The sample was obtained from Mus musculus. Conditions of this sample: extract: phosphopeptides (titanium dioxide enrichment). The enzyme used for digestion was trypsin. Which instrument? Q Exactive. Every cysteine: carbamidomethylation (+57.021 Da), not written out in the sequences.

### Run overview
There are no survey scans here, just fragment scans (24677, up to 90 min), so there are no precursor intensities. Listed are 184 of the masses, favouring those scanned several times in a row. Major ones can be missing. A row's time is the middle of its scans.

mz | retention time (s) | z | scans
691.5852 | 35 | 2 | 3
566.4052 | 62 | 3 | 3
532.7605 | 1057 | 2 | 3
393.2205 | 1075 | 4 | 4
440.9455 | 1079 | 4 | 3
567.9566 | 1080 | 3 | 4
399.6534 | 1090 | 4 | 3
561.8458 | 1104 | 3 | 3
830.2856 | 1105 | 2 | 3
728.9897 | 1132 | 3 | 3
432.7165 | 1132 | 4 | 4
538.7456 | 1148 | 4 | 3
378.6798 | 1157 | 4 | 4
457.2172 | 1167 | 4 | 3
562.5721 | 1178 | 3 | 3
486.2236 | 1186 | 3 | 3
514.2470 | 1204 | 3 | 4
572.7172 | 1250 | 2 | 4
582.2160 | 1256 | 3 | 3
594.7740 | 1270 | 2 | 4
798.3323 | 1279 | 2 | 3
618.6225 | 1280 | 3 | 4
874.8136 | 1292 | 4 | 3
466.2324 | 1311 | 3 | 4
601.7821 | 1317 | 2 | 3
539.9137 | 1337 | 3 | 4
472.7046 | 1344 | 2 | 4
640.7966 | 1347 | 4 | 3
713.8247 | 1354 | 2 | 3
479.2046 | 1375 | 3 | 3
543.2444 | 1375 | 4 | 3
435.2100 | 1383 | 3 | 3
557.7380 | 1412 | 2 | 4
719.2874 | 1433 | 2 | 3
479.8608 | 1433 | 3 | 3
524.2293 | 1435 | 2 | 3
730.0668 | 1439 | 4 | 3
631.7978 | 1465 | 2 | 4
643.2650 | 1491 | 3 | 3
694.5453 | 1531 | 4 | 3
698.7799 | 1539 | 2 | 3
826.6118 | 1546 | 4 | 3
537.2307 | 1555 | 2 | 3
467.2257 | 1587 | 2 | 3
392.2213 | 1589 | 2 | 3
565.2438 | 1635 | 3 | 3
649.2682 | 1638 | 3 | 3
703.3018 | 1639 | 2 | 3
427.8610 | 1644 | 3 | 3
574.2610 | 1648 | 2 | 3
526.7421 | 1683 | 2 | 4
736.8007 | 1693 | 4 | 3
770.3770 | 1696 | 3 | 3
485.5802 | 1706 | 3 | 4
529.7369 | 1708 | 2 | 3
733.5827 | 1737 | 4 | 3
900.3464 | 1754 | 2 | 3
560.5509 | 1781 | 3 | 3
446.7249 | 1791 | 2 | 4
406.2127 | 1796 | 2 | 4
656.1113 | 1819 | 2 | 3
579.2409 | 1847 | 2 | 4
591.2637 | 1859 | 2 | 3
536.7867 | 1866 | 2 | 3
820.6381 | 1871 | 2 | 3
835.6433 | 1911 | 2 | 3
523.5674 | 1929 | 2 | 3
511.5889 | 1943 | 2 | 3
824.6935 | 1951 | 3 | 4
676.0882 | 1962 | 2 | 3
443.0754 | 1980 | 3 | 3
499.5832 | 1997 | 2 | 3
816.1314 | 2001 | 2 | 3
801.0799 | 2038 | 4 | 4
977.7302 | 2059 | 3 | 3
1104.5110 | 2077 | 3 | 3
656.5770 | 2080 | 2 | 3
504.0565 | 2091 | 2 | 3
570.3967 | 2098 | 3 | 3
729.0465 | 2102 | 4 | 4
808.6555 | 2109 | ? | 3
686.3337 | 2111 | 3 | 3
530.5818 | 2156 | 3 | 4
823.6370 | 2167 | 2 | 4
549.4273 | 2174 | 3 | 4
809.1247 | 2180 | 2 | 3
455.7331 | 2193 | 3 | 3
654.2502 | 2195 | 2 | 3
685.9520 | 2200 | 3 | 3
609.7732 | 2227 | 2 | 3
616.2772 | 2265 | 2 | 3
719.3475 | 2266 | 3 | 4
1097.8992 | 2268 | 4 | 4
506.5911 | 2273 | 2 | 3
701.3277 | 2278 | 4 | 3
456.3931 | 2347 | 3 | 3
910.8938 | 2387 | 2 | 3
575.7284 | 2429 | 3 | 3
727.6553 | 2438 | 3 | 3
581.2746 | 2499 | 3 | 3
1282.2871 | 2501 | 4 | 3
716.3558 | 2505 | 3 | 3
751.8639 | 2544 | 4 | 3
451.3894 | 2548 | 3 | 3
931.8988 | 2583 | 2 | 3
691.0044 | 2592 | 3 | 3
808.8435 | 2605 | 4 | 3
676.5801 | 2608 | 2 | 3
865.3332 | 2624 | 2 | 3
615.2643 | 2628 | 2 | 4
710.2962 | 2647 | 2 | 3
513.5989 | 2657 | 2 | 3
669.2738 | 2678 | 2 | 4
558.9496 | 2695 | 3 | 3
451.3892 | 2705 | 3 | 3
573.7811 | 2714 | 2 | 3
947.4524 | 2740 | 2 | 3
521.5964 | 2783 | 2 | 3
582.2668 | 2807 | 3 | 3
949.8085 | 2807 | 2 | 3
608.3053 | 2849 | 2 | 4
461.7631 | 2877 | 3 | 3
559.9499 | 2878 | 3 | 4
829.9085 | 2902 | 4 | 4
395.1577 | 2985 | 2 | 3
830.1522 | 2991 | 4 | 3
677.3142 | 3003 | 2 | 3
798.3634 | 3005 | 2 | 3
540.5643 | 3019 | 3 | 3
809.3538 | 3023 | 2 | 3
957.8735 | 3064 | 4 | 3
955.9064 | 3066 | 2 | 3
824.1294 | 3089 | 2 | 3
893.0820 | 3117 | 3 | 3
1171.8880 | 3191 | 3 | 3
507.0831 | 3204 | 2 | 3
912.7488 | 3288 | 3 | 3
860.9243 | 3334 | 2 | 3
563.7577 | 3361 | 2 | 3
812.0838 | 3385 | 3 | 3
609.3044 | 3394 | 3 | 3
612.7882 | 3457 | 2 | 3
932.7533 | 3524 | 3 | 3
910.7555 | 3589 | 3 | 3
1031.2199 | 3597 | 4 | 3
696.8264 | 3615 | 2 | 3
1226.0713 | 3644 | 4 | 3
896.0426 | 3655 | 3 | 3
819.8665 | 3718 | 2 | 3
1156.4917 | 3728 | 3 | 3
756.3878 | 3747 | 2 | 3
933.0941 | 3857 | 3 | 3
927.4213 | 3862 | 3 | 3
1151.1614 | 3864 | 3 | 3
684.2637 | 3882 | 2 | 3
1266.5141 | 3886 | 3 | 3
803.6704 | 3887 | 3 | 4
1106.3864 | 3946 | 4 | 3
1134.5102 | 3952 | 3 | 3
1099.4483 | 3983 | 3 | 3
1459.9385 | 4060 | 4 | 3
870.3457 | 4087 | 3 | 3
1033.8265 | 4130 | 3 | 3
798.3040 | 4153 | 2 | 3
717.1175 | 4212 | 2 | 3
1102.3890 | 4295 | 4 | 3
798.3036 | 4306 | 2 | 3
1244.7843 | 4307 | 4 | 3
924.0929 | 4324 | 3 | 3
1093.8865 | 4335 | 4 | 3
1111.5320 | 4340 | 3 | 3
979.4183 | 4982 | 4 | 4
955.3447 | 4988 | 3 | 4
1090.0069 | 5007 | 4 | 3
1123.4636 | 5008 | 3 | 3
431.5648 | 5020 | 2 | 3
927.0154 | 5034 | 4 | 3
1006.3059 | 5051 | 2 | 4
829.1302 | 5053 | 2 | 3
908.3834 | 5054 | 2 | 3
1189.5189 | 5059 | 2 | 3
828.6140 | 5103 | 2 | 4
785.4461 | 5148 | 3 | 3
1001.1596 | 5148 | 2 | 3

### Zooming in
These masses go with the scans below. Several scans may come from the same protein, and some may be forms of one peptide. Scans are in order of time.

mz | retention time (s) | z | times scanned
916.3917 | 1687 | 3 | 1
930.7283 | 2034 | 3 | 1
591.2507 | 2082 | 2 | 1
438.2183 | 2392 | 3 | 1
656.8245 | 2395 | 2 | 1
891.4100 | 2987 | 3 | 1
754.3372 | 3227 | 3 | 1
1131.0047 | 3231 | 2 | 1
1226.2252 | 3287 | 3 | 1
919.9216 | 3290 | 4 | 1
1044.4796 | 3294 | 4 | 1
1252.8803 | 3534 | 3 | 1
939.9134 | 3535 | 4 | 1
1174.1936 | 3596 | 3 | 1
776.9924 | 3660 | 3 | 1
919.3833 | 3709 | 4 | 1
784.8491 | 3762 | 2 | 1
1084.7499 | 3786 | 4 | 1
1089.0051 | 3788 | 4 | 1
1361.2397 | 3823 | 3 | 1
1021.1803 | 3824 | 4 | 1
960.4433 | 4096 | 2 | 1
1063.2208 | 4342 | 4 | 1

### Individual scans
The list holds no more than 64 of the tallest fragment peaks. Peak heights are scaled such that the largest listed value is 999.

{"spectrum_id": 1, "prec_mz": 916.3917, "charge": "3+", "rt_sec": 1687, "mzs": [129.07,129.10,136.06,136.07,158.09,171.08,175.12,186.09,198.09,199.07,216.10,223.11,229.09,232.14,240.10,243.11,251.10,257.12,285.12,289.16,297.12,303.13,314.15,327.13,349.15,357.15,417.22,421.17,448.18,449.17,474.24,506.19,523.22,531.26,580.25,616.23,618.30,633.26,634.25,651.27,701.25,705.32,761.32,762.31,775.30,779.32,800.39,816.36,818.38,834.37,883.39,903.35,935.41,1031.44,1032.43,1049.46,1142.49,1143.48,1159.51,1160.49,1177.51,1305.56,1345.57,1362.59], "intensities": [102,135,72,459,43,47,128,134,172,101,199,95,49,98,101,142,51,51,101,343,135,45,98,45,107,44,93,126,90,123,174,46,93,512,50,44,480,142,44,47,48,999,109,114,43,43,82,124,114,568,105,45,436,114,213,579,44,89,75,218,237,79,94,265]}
Proposed sequence: QSSYGQQSYNNQGQQNTESSGGQGGR [99%]
Source protein: TAF15 RNA polymerase II, TATA box binding protein (TBP)-associated factor (Taf15, Q8BQ46)
Marked peaks: imm. Y 136.07; y1-NH3+ 158.09; y1+ 175.12; int GQ 186.09; b2-H2O+ 198.09; b2-NH3+ 199.07; b2+ 216.10; int SY-CO 223.11; int NN 229.09; y2+ 232.14; int NQ 243.11; int SY 251.10; int QQ 257.12; b3-H2O+ 285.12; y3+ 289.16; b3+ 303.13; int GQQ 314.15; int YGQ 349.15; int NNQ 357.15; y4+ 417.22; b4-H2O+ 448.18; b4-NH3+ 449.17; y5+ 474.24; b5-NH3+ 506.19; b5+ 523.22; y6+ 531.26; y12-H2O++ 580.25; y7+ 618.30; b6-H2O+ 633.26; b6-NH3+ 634.25; b6+ 651.27; y8+ 705.32; b7-H2O+ 761.32; b7-NH3+ 762.31; b7+ 779.32; y9-H2O+ 816.36; y9+ 834.37; y10+ 935.41; y11-H2O+ 1031.44; y11-NH3+ 1032.43; y11+ 1049.46; b10+ 1143.48; y12-H2O+ 1159.51; y12-NH3+ 1160.49; y12+ 1177.51; y13+ 1305.56; y14-NH3+ 1345.57; y14+ 1362.59

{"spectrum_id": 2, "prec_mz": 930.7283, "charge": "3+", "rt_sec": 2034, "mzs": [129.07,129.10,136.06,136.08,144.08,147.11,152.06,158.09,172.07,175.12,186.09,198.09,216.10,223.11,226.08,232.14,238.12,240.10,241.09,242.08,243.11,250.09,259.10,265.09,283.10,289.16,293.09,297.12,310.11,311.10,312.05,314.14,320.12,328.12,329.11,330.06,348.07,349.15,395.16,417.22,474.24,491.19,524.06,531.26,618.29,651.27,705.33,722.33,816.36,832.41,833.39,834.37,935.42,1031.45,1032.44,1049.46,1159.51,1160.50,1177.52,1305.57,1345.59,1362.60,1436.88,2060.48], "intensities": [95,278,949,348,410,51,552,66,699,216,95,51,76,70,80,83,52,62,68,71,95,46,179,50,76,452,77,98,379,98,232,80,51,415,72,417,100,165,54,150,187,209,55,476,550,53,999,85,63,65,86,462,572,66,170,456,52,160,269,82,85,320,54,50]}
Compared with scan 1, the neutral mass is about 43.01 Da heavier. Shared peaks include scan 1's y7+, y8+, y9+, y10+, y11+, y12+, y13+ and y14+. Shifted by that mass: that scan's b2+ to 259.10.
Proposed sequence: [+43.0058]-QSSYGQQSYNNQGQQNTESSGGQGGR [90%]
Source protein: TAF15 RNA polymerase II, TATA box binding protein (TBP)-associated factor (Taf15, Q8BQ46)
Marked peaks: imm. Y 136.08; a1+ 144.08; y1-NH3+ 158.09; b1+ 172.07; y1+ 175.12; int GQ 186.09; int QS-H2O 198.09; int QS 216.10; y2+ 232.14; b2-H2O+ 241.09; b2-NH3+ 242.08; int NQ 243.11; b2+ 259.10; y3+ 289.16; int GQQ 314.14; b3-H2O+ 328.12; b3-NH3+ 329.11; int YGQ 349.15; y4+ 417.22; y5+ 474.24; b4-H2O+ 491.19; y6+ 531.26; y7+ 618.29; y8+ 705.33; y9-H2O+ 816.36; y9+ 834.37; y10+ 935.42; y11-H2O+ 1031.45; y11+ 1049.46; y12-H2O+ 1159.51; y12-NH3+ 1160.50; y12+ 1177.52; y13+ 1305.57; y14+ 1362.60

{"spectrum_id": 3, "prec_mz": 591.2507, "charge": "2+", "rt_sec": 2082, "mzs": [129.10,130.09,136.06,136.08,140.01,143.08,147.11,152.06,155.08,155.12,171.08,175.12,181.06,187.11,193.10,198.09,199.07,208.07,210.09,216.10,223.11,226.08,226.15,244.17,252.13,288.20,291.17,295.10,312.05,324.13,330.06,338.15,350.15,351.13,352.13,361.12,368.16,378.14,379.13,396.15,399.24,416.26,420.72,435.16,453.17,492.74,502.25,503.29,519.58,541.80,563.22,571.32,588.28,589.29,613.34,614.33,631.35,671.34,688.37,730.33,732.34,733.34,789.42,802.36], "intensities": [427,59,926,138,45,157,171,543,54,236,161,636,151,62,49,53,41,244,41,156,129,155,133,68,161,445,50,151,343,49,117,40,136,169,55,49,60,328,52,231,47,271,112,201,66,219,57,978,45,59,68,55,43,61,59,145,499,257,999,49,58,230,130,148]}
Proposed sequence: [-17.0265]-QNS[+79.9663]TGQSQIR [99%]
Source protein: RAS protein activator like 2 (Rasal2, E9PW37)
Marked peaks: y1+ 175.12; a2+ 198.09; b2-H2O+ 208.07; int QS 216.10; b2+ 226.08; y2+ 288.20; b3-H3PO4+ 295.10; b4-H3PO4+ 396.15; y3-NH3+ 399.24; y3+ 416.26; b5-H3PO4+ 453.17; y4+ 503.29; y5-H2O+ 613.34; y5-NH3+ 614.33; y5+ 631.35; y6-NH3+ 671.34; y6+ 688.37; y7+ 789.42

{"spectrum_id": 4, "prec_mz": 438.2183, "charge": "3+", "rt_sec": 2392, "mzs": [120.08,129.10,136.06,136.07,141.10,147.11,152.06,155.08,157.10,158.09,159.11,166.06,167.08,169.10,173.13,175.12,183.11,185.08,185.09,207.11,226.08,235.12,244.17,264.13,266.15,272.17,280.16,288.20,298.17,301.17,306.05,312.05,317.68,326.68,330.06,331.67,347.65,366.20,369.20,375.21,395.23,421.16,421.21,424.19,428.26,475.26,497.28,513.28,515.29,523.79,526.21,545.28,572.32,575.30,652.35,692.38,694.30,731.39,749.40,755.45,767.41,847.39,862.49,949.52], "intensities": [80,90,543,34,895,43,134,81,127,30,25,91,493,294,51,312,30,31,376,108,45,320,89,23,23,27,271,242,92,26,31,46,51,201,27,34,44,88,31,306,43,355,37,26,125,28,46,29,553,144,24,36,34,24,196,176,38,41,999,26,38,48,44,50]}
Proposed sequence: APPSLPHSAS[+79.9663]LR [80%]; else APPSLPHS[+79.9663]ASLR [20%]
Source protein: RAS protein activator like 2 (Rasal2, E9PW37)
Marked peaks (top candidate): a2+ 141.10; int PS-CO 157.10; y1-NH3+ 158.09; int PS-H2O 167.08; b2+ 169.10; y1+ 175.12; int PS 185.09; int PH 235.12; b3+ 266.15; int PSL-H2O 280.16; y2+ 288.20; int PSL 298.17; y6-H3PO4++ 326.68; y7-H3PO4++ 375.21; int PPSL 395.23; y7++ 424.19; y4-H3PO4+ 428.26; y9-H3PO4++ 475.26; y5-H3PO4+ 515.29; y10-H3PO4++ 523.79; y11-H3PO4++ 572.32; y6-H3PO4+ 652.35; y7-H3PO4+ 749.40; y7+ 847.39; y8-H3PO4+ 862.49; y9-H3PO4+ 949.52

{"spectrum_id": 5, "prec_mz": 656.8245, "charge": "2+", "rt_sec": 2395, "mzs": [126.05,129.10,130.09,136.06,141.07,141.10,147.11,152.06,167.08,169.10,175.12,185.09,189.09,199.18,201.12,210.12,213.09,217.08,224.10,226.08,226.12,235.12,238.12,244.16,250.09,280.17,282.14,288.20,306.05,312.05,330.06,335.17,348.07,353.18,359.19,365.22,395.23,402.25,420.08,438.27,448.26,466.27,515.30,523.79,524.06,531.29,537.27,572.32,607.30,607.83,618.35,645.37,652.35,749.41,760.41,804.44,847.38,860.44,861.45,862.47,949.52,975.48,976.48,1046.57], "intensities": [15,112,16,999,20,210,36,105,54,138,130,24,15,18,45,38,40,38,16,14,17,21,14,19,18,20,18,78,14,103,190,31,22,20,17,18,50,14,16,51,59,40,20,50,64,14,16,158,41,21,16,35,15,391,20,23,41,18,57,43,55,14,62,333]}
Proposed sequence: APPSLPHS[+79.9663]ASLR [60%]; else APPSLPHSAS[+79.9663]LR [40%]
Source protein: RAS protein activator like 2 (Rasal2, E9PW37)
Marked peaks (top candidate): a2+ 141.10; int PS-H2O 167.08; b2+ 169.10; y1+ 175.12; int PS 185.09; int SL 201.12; int PH 235.12; int PPS 282.14; y2+ 288.20; b4-H2O+ 335.17; b4+ 353.18; int PPSL 395.23; a5+ 438.27; b5-H2O+ 448.26; b5+ 466.27; y5-H3PO4+ 515.30; y10-H3PO4++ 523.79; y11-H3PO4++ 572.32; precursor-H3PO4++ 607.83; y6-H3PO4+ 652.35; y7-H3PO4+ 749.41; y7+ 847.38; y9-H3PO4+ 949.52; y10-H3PO4+ 1046.57

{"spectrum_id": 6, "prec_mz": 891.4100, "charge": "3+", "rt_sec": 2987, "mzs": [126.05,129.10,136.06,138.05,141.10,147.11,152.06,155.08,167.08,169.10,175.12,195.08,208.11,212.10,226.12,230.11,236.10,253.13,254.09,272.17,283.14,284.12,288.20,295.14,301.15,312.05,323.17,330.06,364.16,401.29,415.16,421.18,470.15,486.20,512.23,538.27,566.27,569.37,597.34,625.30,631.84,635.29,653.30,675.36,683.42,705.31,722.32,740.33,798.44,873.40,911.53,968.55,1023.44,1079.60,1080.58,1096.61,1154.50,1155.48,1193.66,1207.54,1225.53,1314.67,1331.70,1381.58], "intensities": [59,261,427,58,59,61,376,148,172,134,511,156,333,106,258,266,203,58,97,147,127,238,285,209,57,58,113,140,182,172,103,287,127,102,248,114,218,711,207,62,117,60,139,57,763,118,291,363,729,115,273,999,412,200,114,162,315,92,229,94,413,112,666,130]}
Proposed sequence: TQAQHSSPGEMASS[+79.9663]PQGLDNPALLR [95%]
Source protein: Protein DDI1 homolog 2 (Ddi2, A2ADY9)
Marked peaks: int PA-CO 141.10; int PG 155.08; int PA 169.10; y1+ 175.12; b2-H2O+ 212.10; int PQ 226.12; b2+ 230.11; b3-H2O+ 283.14; b3-NH3+ 284.12; y2+ 288.20; b3+ 301.15; y3+ 401.29; int PGEM 415.16; int PGEMA 486.20; b10++ 512.23; a5+ 538.27; b5+ 566.27; y5+ 569.37; y11++ 597.34; a6+ 625.30; y12-H3PO4++ 631.84; b6-H2O+ 635.29; b6+ 653.30; y13-H3PO4++ 675.36; y6+ 683.42; b7-H2O+ 722.32; b7+ 740.33; y7+ 798.44; y8+ 911.53; y9+ 968.55; b10+ 1023.44; y10+ 1096.61; b11+ 1154.50; y11+ 1193.66; b12+ 1225.53; b14-H3PO4+ 1381.58

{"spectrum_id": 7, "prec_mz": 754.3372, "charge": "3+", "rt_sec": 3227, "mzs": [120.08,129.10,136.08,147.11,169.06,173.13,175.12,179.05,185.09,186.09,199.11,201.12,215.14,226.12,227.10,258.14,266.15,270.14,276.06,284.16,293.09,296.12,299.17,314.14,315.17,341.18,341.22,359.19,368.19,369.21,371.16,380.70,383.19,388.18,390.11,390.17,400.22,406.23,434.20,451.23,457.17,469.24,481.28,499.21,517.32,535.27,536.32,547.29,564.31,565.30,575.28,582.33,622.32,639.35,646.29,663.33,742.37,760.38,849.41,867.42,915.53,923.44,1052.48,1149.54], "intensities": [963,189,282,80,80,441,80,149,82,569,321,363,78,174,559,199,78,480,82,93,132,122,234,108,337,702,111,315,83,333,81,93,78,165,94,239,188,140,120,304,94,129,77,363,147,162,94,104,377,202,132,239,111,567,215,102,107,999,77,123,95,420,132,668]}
Proposed sequence: TVS[+79.9663]VPSEGQFPEYPQEGTTK [75%]; else TVSVPS[+79.9663]EGQFPEYPQEGTTK [20%]
Source protein: RAS protein activator like 2 (Rasal2, E9PW37)
Marked peaks (top candidate): imm. F 120.08; y1-H2O+ 129.10; imm. Y 136.08; y1+ 147.11; a2+ 173.13; b2+ 201.12; int VPS-H2O 266.15; b3-H3PO4+ 270.14; int VPS 284.16; int PSE-H2O 296.12; int PSE 314.14; b4-H3PO4+ 369.21; int PSEG 371.16; y7++ 380.70; int PEY 390.17; y4+ 406.23; int PSEGQ 499.21; y5+ 535.27; y10++ 575.28; y6+ 663.33; y7-H2O+ 742.37; y7+ 760.38; b9-H3PO4+ 867.42; y8+ 923.44; y9+ 1052.48; y10+ 1149.54

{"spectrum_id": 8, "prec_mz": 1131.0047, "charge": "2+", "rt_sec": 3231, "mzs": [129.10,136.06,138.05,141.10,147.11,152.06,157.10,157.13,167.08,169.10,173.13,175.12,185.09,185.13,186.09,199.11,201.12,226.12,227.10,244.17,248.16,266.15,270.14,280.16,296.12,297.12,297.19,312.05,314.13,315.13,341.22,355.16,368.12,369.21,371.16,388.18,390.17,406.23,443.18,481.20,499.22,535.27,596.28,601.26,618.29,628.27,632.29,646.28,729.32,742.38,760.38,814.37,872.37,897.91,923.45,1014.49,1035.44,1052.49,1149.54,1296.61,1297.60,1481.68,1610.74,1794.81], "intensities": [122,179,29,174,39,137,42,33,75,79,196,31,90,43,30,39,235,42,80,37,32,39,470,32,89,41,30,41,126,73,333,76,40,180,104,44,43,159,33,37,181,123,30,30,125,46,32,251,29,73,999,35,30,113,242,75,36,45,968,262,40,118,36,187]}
Proposed sequence: TVS[+79.9663]VPSEGQFPEYPQEGTTK [98%]
Source protein: RAS protein activator like 2 (Rasal2, E9PW37)
Marked peaks: y1-H2O+ 129.10; y1+ 147.11; int PS-CO 157.10; int PS-H2O 167.08; a2+ 173.13; int PS 185.09; int GQ 186.09; int PE-CO 199.11; b2+ 201.12; int PQ 226.12; int PE 227.10; y2+ 248.16; b3-H3PO4+ 270.14; int PSE-H2O 296.12; int EGQ-H2O 297.12; int PSE 314.13; int EGQ 315.13; int PQE 355.16; b3+ 368.12; b4-H3PO4+ 369.21; int PSEG 371.16; int PEY 390.17; y4+ 406.23; int PSEGQ 499.22; y5+ 535.27; int PSEGQF 646.28; y7-H2O+ 742.38; y7+ 760.38; y16++ 897.91; y8+ 923.45; b10-H3PO4+ 1014.49; y9+ 1052.49; y10+ 1149.54; y11+ 1296.61; y13+ 1481.68; y14+ 1610.74; y16+ 1794.81

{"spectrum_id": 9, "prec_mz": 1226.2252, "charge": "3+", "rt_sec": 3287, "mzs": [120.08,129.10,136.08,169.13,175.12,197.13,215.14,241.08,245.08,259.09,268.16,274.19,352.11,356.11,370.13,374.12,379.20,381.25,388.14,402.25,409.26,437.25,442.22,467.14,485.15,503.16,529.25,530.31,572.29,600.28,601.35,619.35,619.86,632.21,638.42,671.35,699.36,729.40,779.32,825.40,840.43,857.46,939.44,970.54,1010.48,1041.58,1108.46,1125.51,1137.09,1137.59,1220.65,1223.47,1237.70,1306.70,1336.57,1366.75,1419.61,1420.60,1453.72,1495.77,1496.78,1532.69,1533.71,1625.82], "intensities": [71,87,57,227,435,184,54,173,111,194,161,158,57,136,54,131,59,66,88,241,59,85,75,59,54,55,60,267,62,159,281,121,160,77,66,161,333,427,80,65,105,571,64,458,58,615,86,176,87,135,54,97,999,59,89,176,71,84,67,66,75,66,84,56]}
Proposed sequence: RGNNSAVGS[+79.9663]NADLTIEEDEEEEPVALQQAQQVR [99%]
Source protein: Caveolae-associated protein 2 (Cavin2, Q63918)
Marked peaks: int PV-CO 169.13; y1+ 175.12; int PV 197.13; int LT 215.14; int EE-H2O 241.08; int ED 245.08; int EE 259.09; int PVA 268.16; y2+ 274.19; int EED-H2O 356.11; int EEE-H2O 370.13; int EED 374.12; int PVAL 381.25; int EEE 388.14; y3+ 402.25; b4+ 442.22; int EEDE 503.16; b5+ 529.25; y4+ 530.31; a6+ 572.29; b6+ 600.28; y5+ 601.35; y11++ 619.35; y11++ M+1 619.86; a7+ 671.35; b7+ 699.36; y6+ 729.40; b9-H3PO4+ 825.40; y7-NH3+ 840.43; y7+ 857.46; b10-H3PO4+ 939.44; y8+ 970.54; b11-H3PO4+ 1010.48; y9+ 1041.58; b11+ 1108.46; b12-H3PO4+ 1125.51; y11+ 1237.70; b13+ 1336.57; y12+ 1366.75; b14-H2O+ 1419.61; b15-H2O+ 1532.69

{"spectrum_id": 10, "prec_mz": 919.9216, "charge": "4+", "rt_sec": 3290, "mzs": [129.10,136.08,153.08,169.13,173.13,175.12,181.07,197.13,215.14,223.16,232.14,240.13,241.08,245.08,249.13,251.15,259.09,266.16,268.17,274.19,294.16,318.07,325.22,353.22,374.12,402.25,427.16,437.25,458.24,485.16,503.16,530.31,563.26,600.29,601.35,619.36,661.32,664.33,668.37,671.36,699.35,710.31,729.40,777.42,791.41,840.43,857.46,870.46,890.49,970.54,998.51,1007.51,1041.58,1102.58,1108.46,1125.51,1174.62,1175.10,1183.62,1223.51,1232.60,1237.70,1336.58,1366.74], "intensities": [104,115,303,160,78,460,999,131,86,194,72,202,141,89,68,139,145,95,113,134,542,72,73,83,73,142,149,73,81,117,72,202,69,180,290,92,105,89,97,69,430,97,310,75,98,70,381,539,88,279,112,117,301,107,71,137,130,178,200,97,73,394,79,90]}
Same neutral mass as scan 9, in a different charge state and at about the same time. Shared peaks include that scan's y5+, y6+, y7+, y8+, y9+, y11+, y11++ and y12+.
Proposed sequence: RGNNSAVGS[+79.9663]NADLTIEEDEEEEPVALQQAQQVR [99%]
Source protein: Caveolae-associated protein 2 (Cavin2, Q63918)
Marked peaks: y1+ 175.12; int PVA 268.17; y2+ 274.19; int EED 374.12; y3+ 402.25; int EEDE 503.16; y4+ 530.31; b12-H3PO4++ 563.26; b6+ 600.29; y5+ 601.35; y11++ 619.36; a7+ 671.36; b7+ 699.35; b14-H2O++ 710.31; y6+ 729.40; y7-NH3+ 840.43; y7+ 857.46; y8+ 970.54; y9+ 1041.58; b11+ 1108.46; b12-H3PO4+ 1125.51; y11+ 1237.70; y12+ 1366.74

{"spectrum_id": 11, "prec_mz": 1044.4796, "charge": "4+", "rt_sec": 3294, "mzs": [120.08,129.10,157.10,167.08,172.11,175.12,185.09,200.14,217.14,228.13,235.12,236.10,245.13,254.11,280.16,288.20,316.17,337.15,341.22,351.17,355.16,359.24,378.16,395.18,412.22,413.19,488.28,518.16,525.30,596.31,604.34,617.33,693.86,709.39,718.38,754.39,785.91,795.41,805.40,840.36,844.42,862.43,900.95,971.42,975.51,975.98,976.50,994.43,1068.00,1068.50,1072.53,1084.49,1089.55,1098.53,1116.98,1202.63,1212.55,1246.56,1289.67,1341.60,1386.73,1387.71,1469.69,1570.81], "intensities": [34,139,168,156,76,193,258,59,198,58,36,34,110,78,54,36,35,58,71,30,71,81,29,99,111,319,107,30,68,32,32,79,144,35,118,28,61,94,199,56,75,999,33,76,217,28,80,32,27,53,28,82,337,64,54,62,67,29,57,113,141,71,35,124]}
Proposed sequence: FQHPNTDMLQEKPSS[+79.9663]PSPMPSSTPSPSLNLGSTEEAIR [45%]; else FQHPNTDMLQEKPSSPS[+79.9663]PMPSSTPSPSLNLGSTEEAIR [40%]; else FQHPNTDMLQEKPS[+79.9663]SPSPMPSSTPSPSLNLGSTEEAIR [10%]
Source protein: Caveolae-associated protein 2 (Cavin2, Q63918)
Marked peaks (top candidate): imm. F 120.08; int PS-CO 157.10; int PS-H2O 167.08; y1+ 175.12; int PS 185.09; int LN-CO 200.14; int ML-CO 217.14; int LN 228.13; int HP 235.12; int ML 245.13; y2+ 288.20; int LNL 341.22; y3+ 359.24; b3-H2O+ 395.18; int PSLN 412.22; b3+ 413.19; y4+ 488.28; int PSLNL 525.30; int PSPSLN 596.31; y5+ 617.33; y13++ 693.86; y6+ 718.38; y15++ 785.91; y7+ 805.40; b7+ 840.36; y8-H2O+ 844.42; y8+ 862.43; b8+ 971.42; y9+ 975.51; b17-NH3++ 994.43; b19-H3PO4++ 1068.00; b19-H3PO4++ M+1 1068.50; y10-NH3+ 1072.53; b9+ 1084.49; y10+ 1089.55; b19++ 1116.98; y11+ 1202.63; b10+ 1212.55; y12+ 1289.67; b11+ 1341.60; y13+ 1386.73; b12+ 1469.69; y15+ 1570.81

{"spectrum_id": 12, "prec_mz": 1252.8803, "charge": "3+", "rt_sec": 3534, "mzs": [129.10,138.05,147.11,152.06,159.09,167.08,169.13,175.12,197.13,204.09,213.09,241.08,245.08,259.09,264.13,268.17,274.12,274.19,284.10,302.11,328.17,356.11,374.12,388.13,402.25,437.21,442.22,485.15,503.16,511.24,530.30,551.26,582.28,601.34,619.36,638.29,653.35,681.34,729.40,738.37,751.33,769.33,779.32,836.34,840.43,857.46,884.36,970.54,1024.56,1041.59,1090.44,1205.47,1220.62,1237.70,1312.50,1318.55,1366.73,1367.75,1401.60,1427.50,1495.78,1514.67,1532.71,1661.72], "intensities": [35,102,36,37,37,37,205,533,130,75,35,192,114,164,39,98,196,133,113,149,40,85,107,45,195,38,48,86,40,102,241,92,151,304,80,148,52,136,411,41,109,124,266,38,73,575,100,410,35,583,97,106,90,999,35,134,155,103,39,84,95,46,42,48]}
Compared with scan 10, the neutral mass is about 79.96 Da heavier. Recurring here: scan 10's y5+, y6+, y7+, y8+, y9+, y11+, y11++ and y12+. Moved by the same mass: that scan's b7+ to 779.32.
Proposed sequence: RGNNS[+79.9663]AVGS[+79.9663]NADLTIEEDEEEEPVALQQAQQVR [99%]
Source protein: Caveolae-associated protein 2 (Cavin2, Q63918)
Marked peaks: int PV-CO 169.13; y1+ 175.12; int PV 197.13; int EE-H2O 241.08; int ED 245.08; int EE 259.09; int PVA 268.17; y2+ 274.19; int EED-H2O 356.11; int EED 374.12; int EEE 388.13; y3+ 402.25; b4+ 442.22; int EEDE 503.16; b5-H3PO4+ 511.24; y4+ 530.30; b6-H3PO4+ 582.28; y5+ 601.34; y11++ 619.36; b7-H3PO4+ 681.34; y6+ 729.40; b8-H3PO4+ 738.37; a7+ 751.33; b7+ 779.32; b8+ 836.34; y7-NH3+ 840.43; y7+ 857.46; y8+ 970.54; y9-NH3+ 1024.56; y9+ 1041.59; b11-H3PO4+ 1090.44; b12-H3PO4+ 1205.47; y11+ 1237.70; b13-H3PO4+ 1318.55; y12+ 1366.73; b26-H3PO4++ 1401.60; y13+ 1495.78; b16-H3PO4+ 1661.72

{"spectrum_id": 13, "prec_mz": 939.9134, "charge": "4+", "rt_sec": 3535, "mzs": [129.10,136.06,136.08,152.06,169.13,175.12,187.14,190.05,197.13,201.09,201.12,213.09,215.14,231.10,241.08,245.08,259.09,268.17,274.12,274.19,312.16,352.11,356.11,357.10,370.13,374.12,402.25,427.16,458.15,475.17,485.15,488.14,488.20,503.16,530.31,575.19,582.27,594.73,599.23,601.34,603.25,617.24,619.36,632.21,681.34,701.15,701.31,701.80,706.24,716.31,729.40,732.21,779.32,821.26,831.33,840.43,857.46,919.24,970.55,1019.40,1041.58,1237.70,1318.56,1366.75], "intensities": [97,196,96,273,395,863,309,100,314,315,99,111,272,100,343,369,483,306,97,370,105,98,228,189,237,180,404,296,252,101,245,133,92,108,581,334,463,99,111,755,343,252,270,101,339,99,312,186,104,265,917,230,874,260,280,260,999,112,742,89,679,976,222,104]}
Same neutral mass as scan 12, at another charge and at about the same time. Recurring here: that scan's y5+, y6+, y7+, y8+, y9+, y11+, y11++ and y12+.
Proposed sequence: RGNNS[+79.9663]AVGS[+79.9663]NADLTIEEDEEEEPVALQQAQQVR [98%]
Source protein: Caveolae-associated protein 2 (Cavin2, Q63918)
Marked peaks: int PV-CO 169.13; y1+ 175.12; int LT-CO 187.14; int PV 197.13; int LT 215.14; int EE-CO 231.10; int EE-H2O 241.08; int ED 245.08; int EE 259.09; int PVA 268.17; y2+ 274.19; int EED-H2O 356.11; int EED 374.12; y3+ 402.25; int EEDE 503.16; y4+ 530.31; b6-H3PO4+ 582.27; y5+ 601.34; y11++ 619.36; b7-H3PO4+ 681.34; y6+ 729.40; b7+ 779.32; y7-NH3+ 840.43; y7+ 857.46; y8+ 970.55; b10-H3PO4+ 1019.40; y9+ 1041.58; y11+ 1237.70; b13-H3PO4+ 1318.56; y12+ 1366.75

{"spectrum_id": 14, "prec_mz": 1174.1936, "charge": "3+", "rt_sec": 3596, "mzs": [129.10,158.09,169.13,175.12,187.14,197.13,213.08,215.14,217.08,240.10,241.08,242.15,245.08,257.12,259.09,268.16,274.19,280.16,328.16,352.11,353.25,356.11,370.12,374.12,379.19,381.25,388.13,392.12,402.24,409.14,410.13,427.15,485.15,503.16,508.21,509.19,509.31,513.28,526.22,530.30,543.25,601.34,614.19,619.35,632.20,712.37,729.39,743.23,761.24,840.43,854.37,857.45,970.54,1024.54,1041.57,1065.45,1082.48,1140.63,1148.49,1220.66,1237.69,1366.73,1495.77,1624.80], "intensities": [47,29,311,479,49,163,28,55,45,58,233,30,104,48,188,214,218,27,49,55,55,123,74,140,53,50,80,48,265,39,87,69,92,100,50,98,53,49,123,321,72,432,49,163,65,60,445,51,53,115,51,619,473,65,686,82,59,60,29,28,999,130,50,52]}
Against scan 9, this peptide measures about 156.09 Da lighter. The peaks in common include that scan's y5+, y6+, y7+, y8+, y9+, y11+, y11++ and y12+. Shifted by that mass: that scan's b7+ to 543.25 (b6+ here).
Proposed sequence: GNNSAVGS[+79.9663]NADLTIEEDEEEEPVALQQAQQVR [90%]; else GNNSAVGSNADLT[+79.9663]IEEDEEEEPVALQQAQQVR [5%]
Source protein: Caveolae-associated protein 2 (Cavin2, Q63918)
Marked peaks (top candidate): y1-NH3+ 158.09; int PV-CO 169.13; y1+ 175.12; int LT-CO 187.14; int PV 197.13; int LT 215.14; int ED-CO 217.08; int EE-H2O 241.08; int LQ 242.15; int ED 245.08; int QQ 257.12; int EE 259.09; int PVA 268.16; y2+ 274.19; int QQA 328.16; int EED-H2O 356.11; int EEE-H2O 370.12; int EED 374.12; int PVAL 381.25; int EEE 388.13; y3+ 402.24; b5-NH3+ 427.15; int EEDE 503.16; int PVALQ 509.31; y4-NH3+ 513.28; b6-NH3+ 526.22; y4+ 530.30; b6+ 543.25; y5+ 601.34; y11++ 619.35; y6-NH3+ 712.37; y6+ 729.39; y7-NH3+ 840.43; b10-H3PO4+ 854.37; y7+ 857.45; y8+ 970.54; y9-NH3+ 1024.54; y9+ 1041.57; b12-H3PO4+ 1082.48; y10+ 1140.63; y11-NH3+ 1220.66; y11+ 1237.69; y12+ 1366.73; y13+ 1495.77; y14+ 1624.80

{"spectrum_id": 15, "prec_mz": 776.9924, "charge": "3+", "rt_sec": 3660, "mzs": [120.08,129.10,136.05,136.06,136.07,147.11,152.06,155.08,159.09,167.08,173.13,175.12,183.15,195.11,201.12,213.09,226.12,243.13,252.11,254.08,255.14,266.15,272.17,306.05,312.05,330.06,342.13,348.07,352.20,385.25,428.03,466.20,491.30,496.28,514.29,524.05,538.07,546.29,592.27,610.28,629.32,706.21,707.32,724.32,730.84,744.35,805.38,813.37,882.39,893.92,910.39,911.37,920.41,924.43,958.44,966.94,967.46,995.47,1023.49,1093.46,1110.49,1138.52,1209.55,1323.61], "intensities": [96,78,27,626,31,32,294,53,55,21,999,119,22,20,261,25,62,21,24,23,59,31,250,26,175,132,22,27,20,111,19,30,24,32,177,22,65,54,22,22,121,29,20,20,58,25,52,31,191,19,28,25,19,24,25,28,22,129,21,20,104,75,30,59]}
Proposed sequence: SLEETLHNVDLS[+79.9663]S[+79.9663]DDELPR [99%]
Source protein: Caveolae-associated protein 2 (Cavin2, Q63918)
Marked peaks: a2+ 173.13; y1+ 175.12; b2+ 201.12; int LE 243.13; int HN 252.11; y2-NH3+ 255.14; y2+ 272.17; int TLH 352.20; y3+ 385.25; int HNVD 466.20; y4-H2O+ 496.28; y4+ 514.29; y5+ 629.32; y6+ 744.35; y7-H3PO4+ 813.37; b8+ 924.43; y9-H3PO4+ 1093.46; b10+ 1138.52

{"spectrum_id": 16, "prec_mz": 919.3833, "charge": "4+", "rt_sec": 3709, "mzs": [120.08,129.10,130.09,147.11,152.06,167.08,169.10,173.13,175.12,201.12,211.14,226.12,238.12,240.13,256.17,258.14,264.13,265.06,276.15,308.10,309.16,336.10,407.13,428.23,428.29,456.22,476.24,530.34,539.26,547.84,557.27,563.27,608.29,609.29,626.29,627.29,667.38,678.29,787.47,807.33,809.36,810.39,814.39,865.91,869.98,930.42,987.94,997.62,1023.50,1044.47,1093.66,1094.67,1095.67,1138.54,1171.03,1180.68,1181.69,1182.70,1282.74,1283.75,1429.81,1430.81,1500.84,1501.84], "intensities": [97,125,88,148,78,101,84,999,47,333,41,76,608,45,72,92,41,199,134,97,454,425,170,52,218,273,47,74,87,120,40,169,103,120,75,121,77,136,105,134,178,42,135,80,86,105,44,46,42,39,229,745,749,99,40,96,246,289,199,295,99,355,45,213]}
Proposed sequence: SLEETLHNVDLS[+79.9663]S[+79.9663]DDELPRDEEALEDSAEEK [90%]
Source protein: Caveolae-associated protein 2 (Cavin2, Q63918)
Marked peaks: y1-H2O+ 129.10; y1-NH3+ 130.09; y1+ 147.11; a2+ 173.13; b2+ 201.12; y2-H2O+ 258.14; y2+ 276.15; y4+ 476.24; y5+ 563.27; y6+ 678.29; y7+ 807.33; y14++ 809.36; b7+ 810.39; y15++ 865.91; y16++ 930.42; y17++ 987.94; b9+ 1023.50; b10+ 1138.54

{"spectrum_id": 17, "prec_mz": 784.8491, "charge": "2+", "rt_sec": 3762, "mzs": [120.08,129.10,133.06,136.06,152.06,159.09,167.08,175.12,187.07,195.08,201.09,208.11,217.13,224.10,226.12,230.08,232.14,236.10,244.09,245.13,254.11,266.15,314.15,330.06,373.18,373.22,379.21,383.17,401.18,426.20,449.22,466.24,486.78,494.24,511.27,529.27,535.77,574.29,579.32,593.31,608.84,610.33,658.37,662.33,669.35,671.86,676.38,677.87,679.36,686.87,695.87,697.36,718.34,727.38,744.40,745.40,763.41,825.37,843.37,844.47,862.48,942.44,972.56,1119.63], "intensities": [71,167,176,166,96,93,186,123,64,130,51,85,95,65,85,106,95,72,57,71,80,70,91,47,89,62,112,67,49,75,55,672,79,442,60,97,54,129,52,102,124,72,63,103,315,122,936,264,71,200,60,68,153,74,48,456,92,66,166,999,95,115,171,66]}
Proposed sequence: SS[+79.9663]PFKVS[+79.9663]PLSFGR [90%]; else S[+79.9663]SPFKVS[+79.9663]PLSFGR [5%]
Source protein: Caveolae-associated protein 2 (Cavin2, Q63918)
Marked peaks (top candidate): imm. F 120.08; y1+ 175.12; int PF-CO 217.13; y2+ 232.14; int PF 245.13; b3-H3PO4+ 254.11; int PFK 373.22; y3+ 379.21; b4-H3PO4+ 401.18; y4-NH3+ 449.22; y4+ 466.24; y9-H3PO4++ 486.78; b5-H3PO4+ 529.27; y9++ 535.77; y5+ 579.32; y11-H3PO4++ 608.84; y6-H2O+ 658.37; y6+ 676.38; y7-H3PO4+ 745.40; y7-H2O+ 825.37; y7+ 843.37; y8-H3PO4+ 844.47; y8+ 942.44; y9-H3PO4+ 972.56; y10-H3PO4+ 1119.63

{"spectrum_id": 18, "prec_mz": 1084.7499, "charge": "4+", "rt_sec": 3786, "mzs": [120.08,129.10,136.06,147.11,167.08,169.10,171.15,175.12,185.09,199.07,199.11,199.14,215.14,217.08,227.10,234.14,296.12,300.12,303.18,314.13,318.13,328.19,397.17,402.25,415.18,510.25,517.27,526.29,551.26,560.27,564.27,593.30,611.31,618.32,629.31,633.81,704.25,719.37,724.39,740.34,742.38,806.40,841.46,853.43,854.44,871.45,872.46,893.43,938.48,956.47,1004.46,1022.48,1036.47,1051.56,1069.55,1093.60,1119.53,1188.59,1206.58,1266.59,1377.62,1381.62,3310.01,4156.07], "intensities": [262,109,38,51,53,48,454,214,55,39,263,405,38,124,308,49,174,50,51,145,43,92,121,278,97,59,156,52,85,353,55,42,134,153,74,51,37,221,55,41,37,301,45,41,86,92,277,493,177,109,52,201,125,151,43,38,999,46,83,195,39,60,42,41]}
Proposed sequence: VVEPS[+79.9663]ETLTIVSETPTEVHPEPSPSTMDFPESSTTDVQR [65%]; else VVEPSET[+79.9663]LTIVSETPTEVHPEPSPSTMDFPESSTTDVQR [15%]
Source protein: Protein SON (Son, Q9QX47), if the peptide is right
Marked peaks (top candidate): imm. F 120.08; int PS-H2O 167.08; a2+ 171.15; y1+ 175.12; int PS 185.09; int SE-H2O 199.07; int TP 199.11; b2+ 199.14; int TL 215.14; int SE 217.08; int EP 227.10; int EPS-H2O 296.12; int SET-H2O 300.12; y2+ 303.18; int EPS 314.13; int SET 318.13; b3+ 328.19; y3+ 402.25; int SETP 415.18; y4+ 517.27; y10-H2O++ 551.26; y10++ 560.27; int PTEVH 564.27; y5+ 618.32; y11++ 633.81; y6+ 719.37; y7+ 806.40; y8+ 893.43; b9-H3PO4+ 938.48; y9-H2O+ 1004.46; y9+ 1022.48; b10-H3PO4+ 1051.56; y10+ 1119.53; y11+ 1266.59; y25-NH3++ 1377.62; y12+ 1381.62

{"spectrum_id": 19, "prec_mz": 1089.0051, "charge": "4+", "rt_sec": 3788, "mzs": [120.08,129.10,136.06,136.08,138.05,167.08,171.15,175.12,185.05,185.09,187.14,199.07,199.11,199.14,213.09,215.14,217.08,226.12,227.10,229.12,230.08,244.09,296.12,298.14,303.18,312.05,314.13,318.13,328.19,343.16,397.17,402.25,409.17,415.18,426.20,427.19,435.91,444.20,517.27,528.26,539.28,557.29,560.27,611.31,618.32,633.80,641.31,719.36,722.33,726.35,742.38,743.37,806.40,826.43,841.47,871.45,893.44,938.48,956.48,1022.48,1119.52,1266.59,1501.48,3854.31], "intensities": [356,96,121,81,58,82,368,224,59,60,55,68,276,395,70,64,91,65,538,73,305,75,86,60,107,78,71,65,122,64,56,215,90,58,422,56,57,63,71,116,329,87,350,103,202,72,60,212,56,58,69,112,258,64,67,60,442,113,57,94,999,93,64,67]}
Proposed sequence: VVEPSETLTIVSETPTEVHPEPS[+79.9663]PSTM[+15.9949]DFPESSTTDVQR isolated at M+1 [30%]; else VVEPSETLTIVSET[+79.9663]PTEVHPEPSPSTM[+15.9949]DFPESSTTDVQR isolated at M+1 [20%]; else VVEPSETLTIVS[+79.9663]ETPTEVHPEPSPSTM[+15.9949]DFPESSTTDVQR isolated at M+1 [20%]; else VVEPSETLTIVSETPTEVHPEPSPS[+79.9663]TM[+15.9949]DFPESSTTDVQR isolated at M+1 [5%]
Source protein: Protein SON (Son, Q9QX47), if the peptide is right
Marked peaks (top candidate): imm. F 120.08; int PS-H2O 167.08; a2+ 171.15; y1+ 175.12; int PS 185.09; int TL-CO 187.14; int SE-H2O 199.07; int TP 199.11; b2+ 199.14; int TL 215.14; int SE 217.08; int EP 227.10; int VE 229.12; int EPS-H2O 296.12; y2+ 303.18; int EPS 314.13; int SET 318.13; b3+ 328.19; int DVQ 343.16; y3+ 402.25; int PSET 415.18; y4+ 517.27; int PSETL 528.26; y10++ 560.27; y5+ 618.32; y11++ 633.80; b6+ 641.31; y6+ 719.36; y7+ 806.40; y8+ 893.44; b9-H2O+ 938.48; b9+ 956.48; y9+ 1022.48; y10+ 1119.52; y11+ 1266.59

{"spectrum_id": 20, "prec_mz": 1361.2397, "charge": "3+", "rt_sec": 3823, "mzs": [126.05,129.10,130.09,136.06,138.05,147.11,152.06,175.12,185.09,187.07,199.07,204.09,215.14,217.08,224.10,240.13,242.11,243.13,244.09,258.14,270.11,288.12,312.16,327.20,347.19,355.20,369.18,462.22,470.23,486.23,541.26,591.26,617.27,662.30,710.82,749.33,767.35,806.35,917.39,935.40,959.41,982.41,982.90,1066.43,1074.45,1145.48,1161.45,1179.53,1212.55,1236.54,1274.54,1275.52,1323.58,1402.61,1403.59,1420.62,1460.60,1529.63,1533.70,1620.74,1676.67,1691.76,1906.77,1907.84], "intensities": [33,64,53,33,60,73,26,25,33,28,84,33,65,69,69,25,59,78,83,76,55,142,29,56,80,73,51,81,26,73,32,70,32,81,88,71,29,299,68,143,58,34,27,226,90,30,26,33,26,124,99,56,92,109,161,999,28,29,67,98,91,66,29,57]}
Proposed sequence: LEDQMQEDREEGS[+79.9663]FTEGLSEASLPSGLMEGSAEDAEK [85%]; else LEDQMQEDREEGSFT[+79.9663]EGLSEASLPSGLMEGSAEDAEK [10%]
Source protein: Caveolae-associated protein 2 (Cavin2, Q63918)
Marked peaks (top candidate): y1-H2O+ 129.10; y1-NH3+ 130.09; y1+ 147.11; int PS 185.09; int EG 187.07; int SE-H2O 199.07; a2+ 215.14; int SE 217.08; int PSG-H2O 224.10; int PSG 242.11; b2+ 243.13; int DQ 244.09; y2-H2O+ 258.14; int TEG-H2O 270.11; int TEG 288.12; y3+ 347.19; int LPSG 355.20; y4+ 462.22; y5+ 591.26; b5+ 617.27; y6+ 662.30; y14++ 710.82; y7+ 749.33; y15++ 767.35; y8+ 806.35; y9-H2O+ 917.39; y9+ 935.40; b17-H3PO4++ 982.41; y10+ 1066.43; b9+ 1145.48; y11+ 1179.53; y12+ 1236.54; b10+ 1274.54; y13+ 1323.58; y14-H2O+ 1402.61; b11+ 1403.59; y14+ 1420.62; b12+ 1460.60; b13-H3PO4+ 1529.63; y15+ 1533.70; y16+ 1620.74; b14-H3PO4+ 1676.67; y17+ 1691.76; b16-H3PO4+ 1906.77; y19+ 1907.84

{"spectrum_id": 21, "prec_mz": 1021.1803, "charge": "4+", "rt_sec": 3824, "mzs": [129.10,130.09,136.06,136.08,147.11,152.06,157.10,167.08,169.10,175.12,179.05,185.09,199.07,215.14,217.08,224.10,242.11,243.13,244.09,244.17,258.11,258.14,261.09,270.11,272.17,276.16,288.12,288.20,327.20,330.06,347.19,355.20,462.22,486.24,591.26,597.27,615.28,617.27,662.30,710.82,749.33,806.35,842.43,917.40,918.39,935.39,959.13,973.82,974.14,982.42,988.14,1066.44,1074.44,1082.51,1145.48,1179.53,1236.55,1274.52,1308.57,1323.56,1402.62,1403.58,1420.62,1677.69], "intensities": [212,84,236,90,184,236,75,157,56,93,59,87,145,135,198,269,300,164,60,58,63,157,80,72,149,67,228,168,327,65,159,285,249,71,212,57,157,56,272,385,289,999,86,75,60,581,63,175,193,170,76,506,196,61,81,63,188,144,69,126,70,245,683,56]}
Proposed sequence: LEDQMQEDREEGS[+79.9663]FTEGLSEASLPSGLMEGSAEDAEK [45%]; else LEDQMQEDREEGSFTEGLS[+79.9663]EASLPSGLMEGSAEDAEK [25%]; else LEDQMQEDREEGSFT[+79.9663]EGLSEASLPSGLMEGSAEDAEK [20%]; else LEDQMQEDREEGSFTEGLSEAS[+79.9663]LPSGLMEGSAEDAEK [10%]
Source protein: Caveolae-associated protein 2 (Cavin2, Q63918)
Marked peaks (top candidate): y1-H2O+ 129.10; y1-NH3+ 130.09; y1+ 147.11; int PS-CO 157.10; int PS-H2O 167.08; int PS 185.09; int SE-H2O 199.07; a2+ 215.14; int SE 217.08; int PSG-H2O 224.10; int PSG 242.11; b2+ 243.13; int DQ 244.09; int QE 258.11; y2-H2O+ 258.14; int ME 261.09; int TEG-H2O 270.11; y2+ 276.16; int TEG 288.12; y3+ 347.19; int LPSG 355.20; y4+ 462.22; int PSGLM 486.24; y5+ 591.26; int PSGLME 615.28; y6+ 662.30; y14++ 710.82; y7+ 749.33; y8+ 806.35; y9-H2O+ 917.40; y9+ 935.39; b17-H3PO4++ 982.42; y10+ 1066.44; b9+ 1145.48; y11+ 1179.53; y12+ 1236.55; b10+ 1274.52; y13+ 1323.56; y14-H2O+ 1402.62; b11+ 1403.58; y14+ 1420.62

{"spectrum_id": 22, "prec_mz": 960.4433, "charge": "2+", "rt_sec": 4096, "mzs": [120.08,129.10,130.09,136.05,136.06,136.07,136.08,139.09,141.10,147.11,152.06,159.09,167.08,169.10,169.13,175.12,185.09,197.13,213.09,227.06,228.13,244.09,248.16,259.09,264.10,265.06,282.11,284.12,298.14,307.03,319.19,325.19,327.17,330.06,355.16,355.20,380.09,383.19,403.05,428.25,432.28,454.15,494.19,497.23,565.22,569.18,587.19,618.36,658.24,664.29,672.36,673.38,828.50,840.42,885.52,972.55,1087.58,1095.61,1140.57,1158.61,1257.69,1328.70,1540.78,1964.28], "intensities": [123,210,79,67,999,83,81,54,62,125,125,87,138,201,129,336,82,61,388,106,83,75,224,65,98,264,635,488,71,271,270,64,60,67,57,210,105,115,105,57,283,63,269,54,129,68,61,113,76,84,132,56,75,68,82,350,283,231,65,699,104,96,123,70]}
Proposed sequence: S[+79.9663]PDPDAVADSGPLWLATK [99%]
Source protein: Ubiquitin carboxyl-terminal hydrolase 19 (Usp19, A0A991ELD7)
Marked peaks: y1-H2O+ 129.10; y1-NH3+ 130.09; y1+ 147.11; imm. W 159.09; b2-H3PO4+ 167.08; int PD-CO 185.09; int PD 213.09; y2+ 248.16; b2+ 265.06; b3-H3PO4+ 282.11; int PDA 284.12; y3+ 319.19; int SGPL 355.20; b3+ 380.09; int PDAV 383.19; y4+ 432.28; b5-H3PO4+ 494.19; b6-H3PO4+ 565.22; y5+ 618.36; b7-H3PO4+ 664.29; y7+ 828.50; y8+ 885.52; y9+ 972.55; y10+ 1087.58; y11+ 1158.61; y12+ 1257.69; y13+ 1328.70; y15+ 1540.78

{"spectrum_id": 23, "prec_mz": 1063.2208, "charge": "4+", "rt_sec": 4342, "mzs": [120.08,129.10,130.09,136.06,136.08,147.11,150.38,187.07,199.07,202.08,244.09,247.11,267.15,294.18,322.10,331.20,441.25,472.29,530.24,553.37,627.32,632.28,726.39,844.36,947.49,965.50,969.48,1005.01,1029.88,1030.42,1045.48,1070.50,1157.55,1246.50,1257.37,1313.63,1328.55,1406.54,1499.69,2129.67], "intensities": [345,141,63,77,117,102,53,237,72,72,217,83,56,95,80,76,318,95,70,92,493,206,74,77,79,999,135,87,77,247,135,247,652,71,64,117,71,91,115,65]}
Proposed sequence: [+43.0058]-DYGPRPDADSESDNSDNNTIFVQGLGEGVSTDQVGEFFK [35%]
Source protein: TAF15 RNA polymerase II, TATA box binding protein (TBP)-associated factor (Taf15, Q8BQ46), if the peptide is right
Marked peaks: imm. F 120.08; y1-H2O+ 129.10; y1-NH3+ 130.09; imm. Y 136.08; y1+ 147.11; int DA 187.07; int NS 202.08; int DQ 244.09; y2+ 294.18; b2+ 322.10; y3+ 441.25; y5+ 627.32; b5+ 632.28; y6+ 726.39; b7+ 844.36; y8+ 969.48; b9+ 1030.42; y9+ 1070.50; y10+ 1157.55; b11+ 1246.50; y12+ 1313.63; y14+ 1499.69

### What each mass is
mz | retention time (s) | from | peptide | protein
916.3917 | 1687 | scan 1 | QSSYGQQSYNNQGQQNTESSGGQGGR | Taf15
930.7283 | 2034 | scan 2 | [+43.0058]-QSSYGQQSYNNQGQQNTESSGGQGGR | Taf15
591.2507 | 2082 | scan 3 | [-17.0265]-QNS[+79.9663]TGQSQIR | Rasal2
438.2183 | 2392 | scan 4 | APPSLPHSAS[+79.9663]LR (site uncertain) | Rasal2
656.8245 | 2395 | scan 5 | APPSLPHS[+79.9663]ASLR (site uncertain) | Rasal2
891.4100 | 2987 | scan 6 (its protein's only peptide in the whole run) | TQAQHSSPGEMASS[+79.9663]PQGLDNPALLR | Ddi2 (rests on one peptide)
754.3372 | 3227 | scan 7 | TVS[+79.9663]VPSEGQFPEYPQEGTTK (site uncertain) | Rasal2
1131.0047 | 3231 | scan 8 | TVS[+79.9663]VPSEGQFPEYPQEGTTK | Rasal2
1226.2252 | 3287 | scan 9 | RGNNSAVGS[+79.9663]NADLTIEEDEEEEPVALQQAQQVR | Cavin2
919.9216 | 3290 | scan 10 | RGNNSAVGS[+79.9663]NADLTIEEDEEEEPVALQQAQQVR | Cavin2
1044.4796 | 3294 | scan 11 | FQHPNTDMLQEKPSS[+79.9663]PSPMPSSTPSPSLNLGSTEEAIR (site uncertain) | Cavin2
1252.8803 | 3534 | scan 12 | RGNNS[+79.9663]AVGS[+79.9663]NADLTIEEDEEEEPVALQQAQQVR | Cavin2
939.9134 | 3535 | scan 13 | RGNNS[+79.9663]AVGS[+79.9663]NADLTIEEDEEEEPVALQQAQQVR | Cavin2
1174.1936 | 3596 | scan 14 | GNNSAVGS[+79.9663]NADLTIEEDEEEEPVALQQAQQVR (site uncertain) | Cavin2
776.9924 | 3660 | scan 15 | SLEETLHNVDLS[+79.9663]S[+79.9663]DDELPR | Cavin2
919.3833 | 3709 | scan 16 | SLEETLHNVDLS[+79.9663]S[+79.9663]DDELPRDEEALEDSAEEK | Cavin2
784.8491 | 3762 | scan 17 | SS[+79.9663]PFKVS[+79.9663]PLSFGR (site uncertain) | Cavin2
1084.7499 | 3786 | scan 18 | VVEPS[+79.9663]ETLTIVSETPTEVHPEPSPSTMDFPESSTTDVQR (uncertain) | Son, if the peptide is right
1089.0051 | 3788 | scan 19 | VVEPSETLTIVSETPTEVHPEPS[+79.9663]PSTM[+15.9949]DFPESSTTDVQR isolated at M+1 (only a guess) | Son, if the peptide is right
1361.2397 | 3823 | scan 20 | LEDQMQEDREEGS[+79.9663]FTEGLSEASLPSGLMEGSAEDAEK (site uncertain) | Cavin2
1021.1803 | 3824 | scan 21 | LEDQMQEDREEGS[+79.9663]FTEGLSEASLPSGLMEGSAEDAEK (site uncertain) | Cavin2
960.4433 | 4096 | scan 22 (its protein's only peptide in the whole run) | S[+79.9663]PDPDAVADSGPLWLATK | Usp19 (rests on one peptide)
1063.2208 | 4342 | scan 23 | [+43.0058]-DYGPRPDADSESDNSDNNTIFVQGLGEGVSTDQVGEFFK (only a guess) | Taf15, if the peptide is right

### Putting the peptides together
- Scans 3, 4, 5, 7 and 8: 3 peptides of RAS protein activator like 2 (Rasal2, E9PW37). These scans cover residues 131-150, 1009-1018 and 1031-1042 of its 1286 residues.
- Scans 9, 10, 11, 12, 13, 14, 15, 16, 17, 20 and 21: 7 peptides of Caveolae-associated protein 2 (Cavin2, Q63918). These scans cover residues 11-48, 192-222, 287-299, 315-351 and 355-387 of its 418 residues.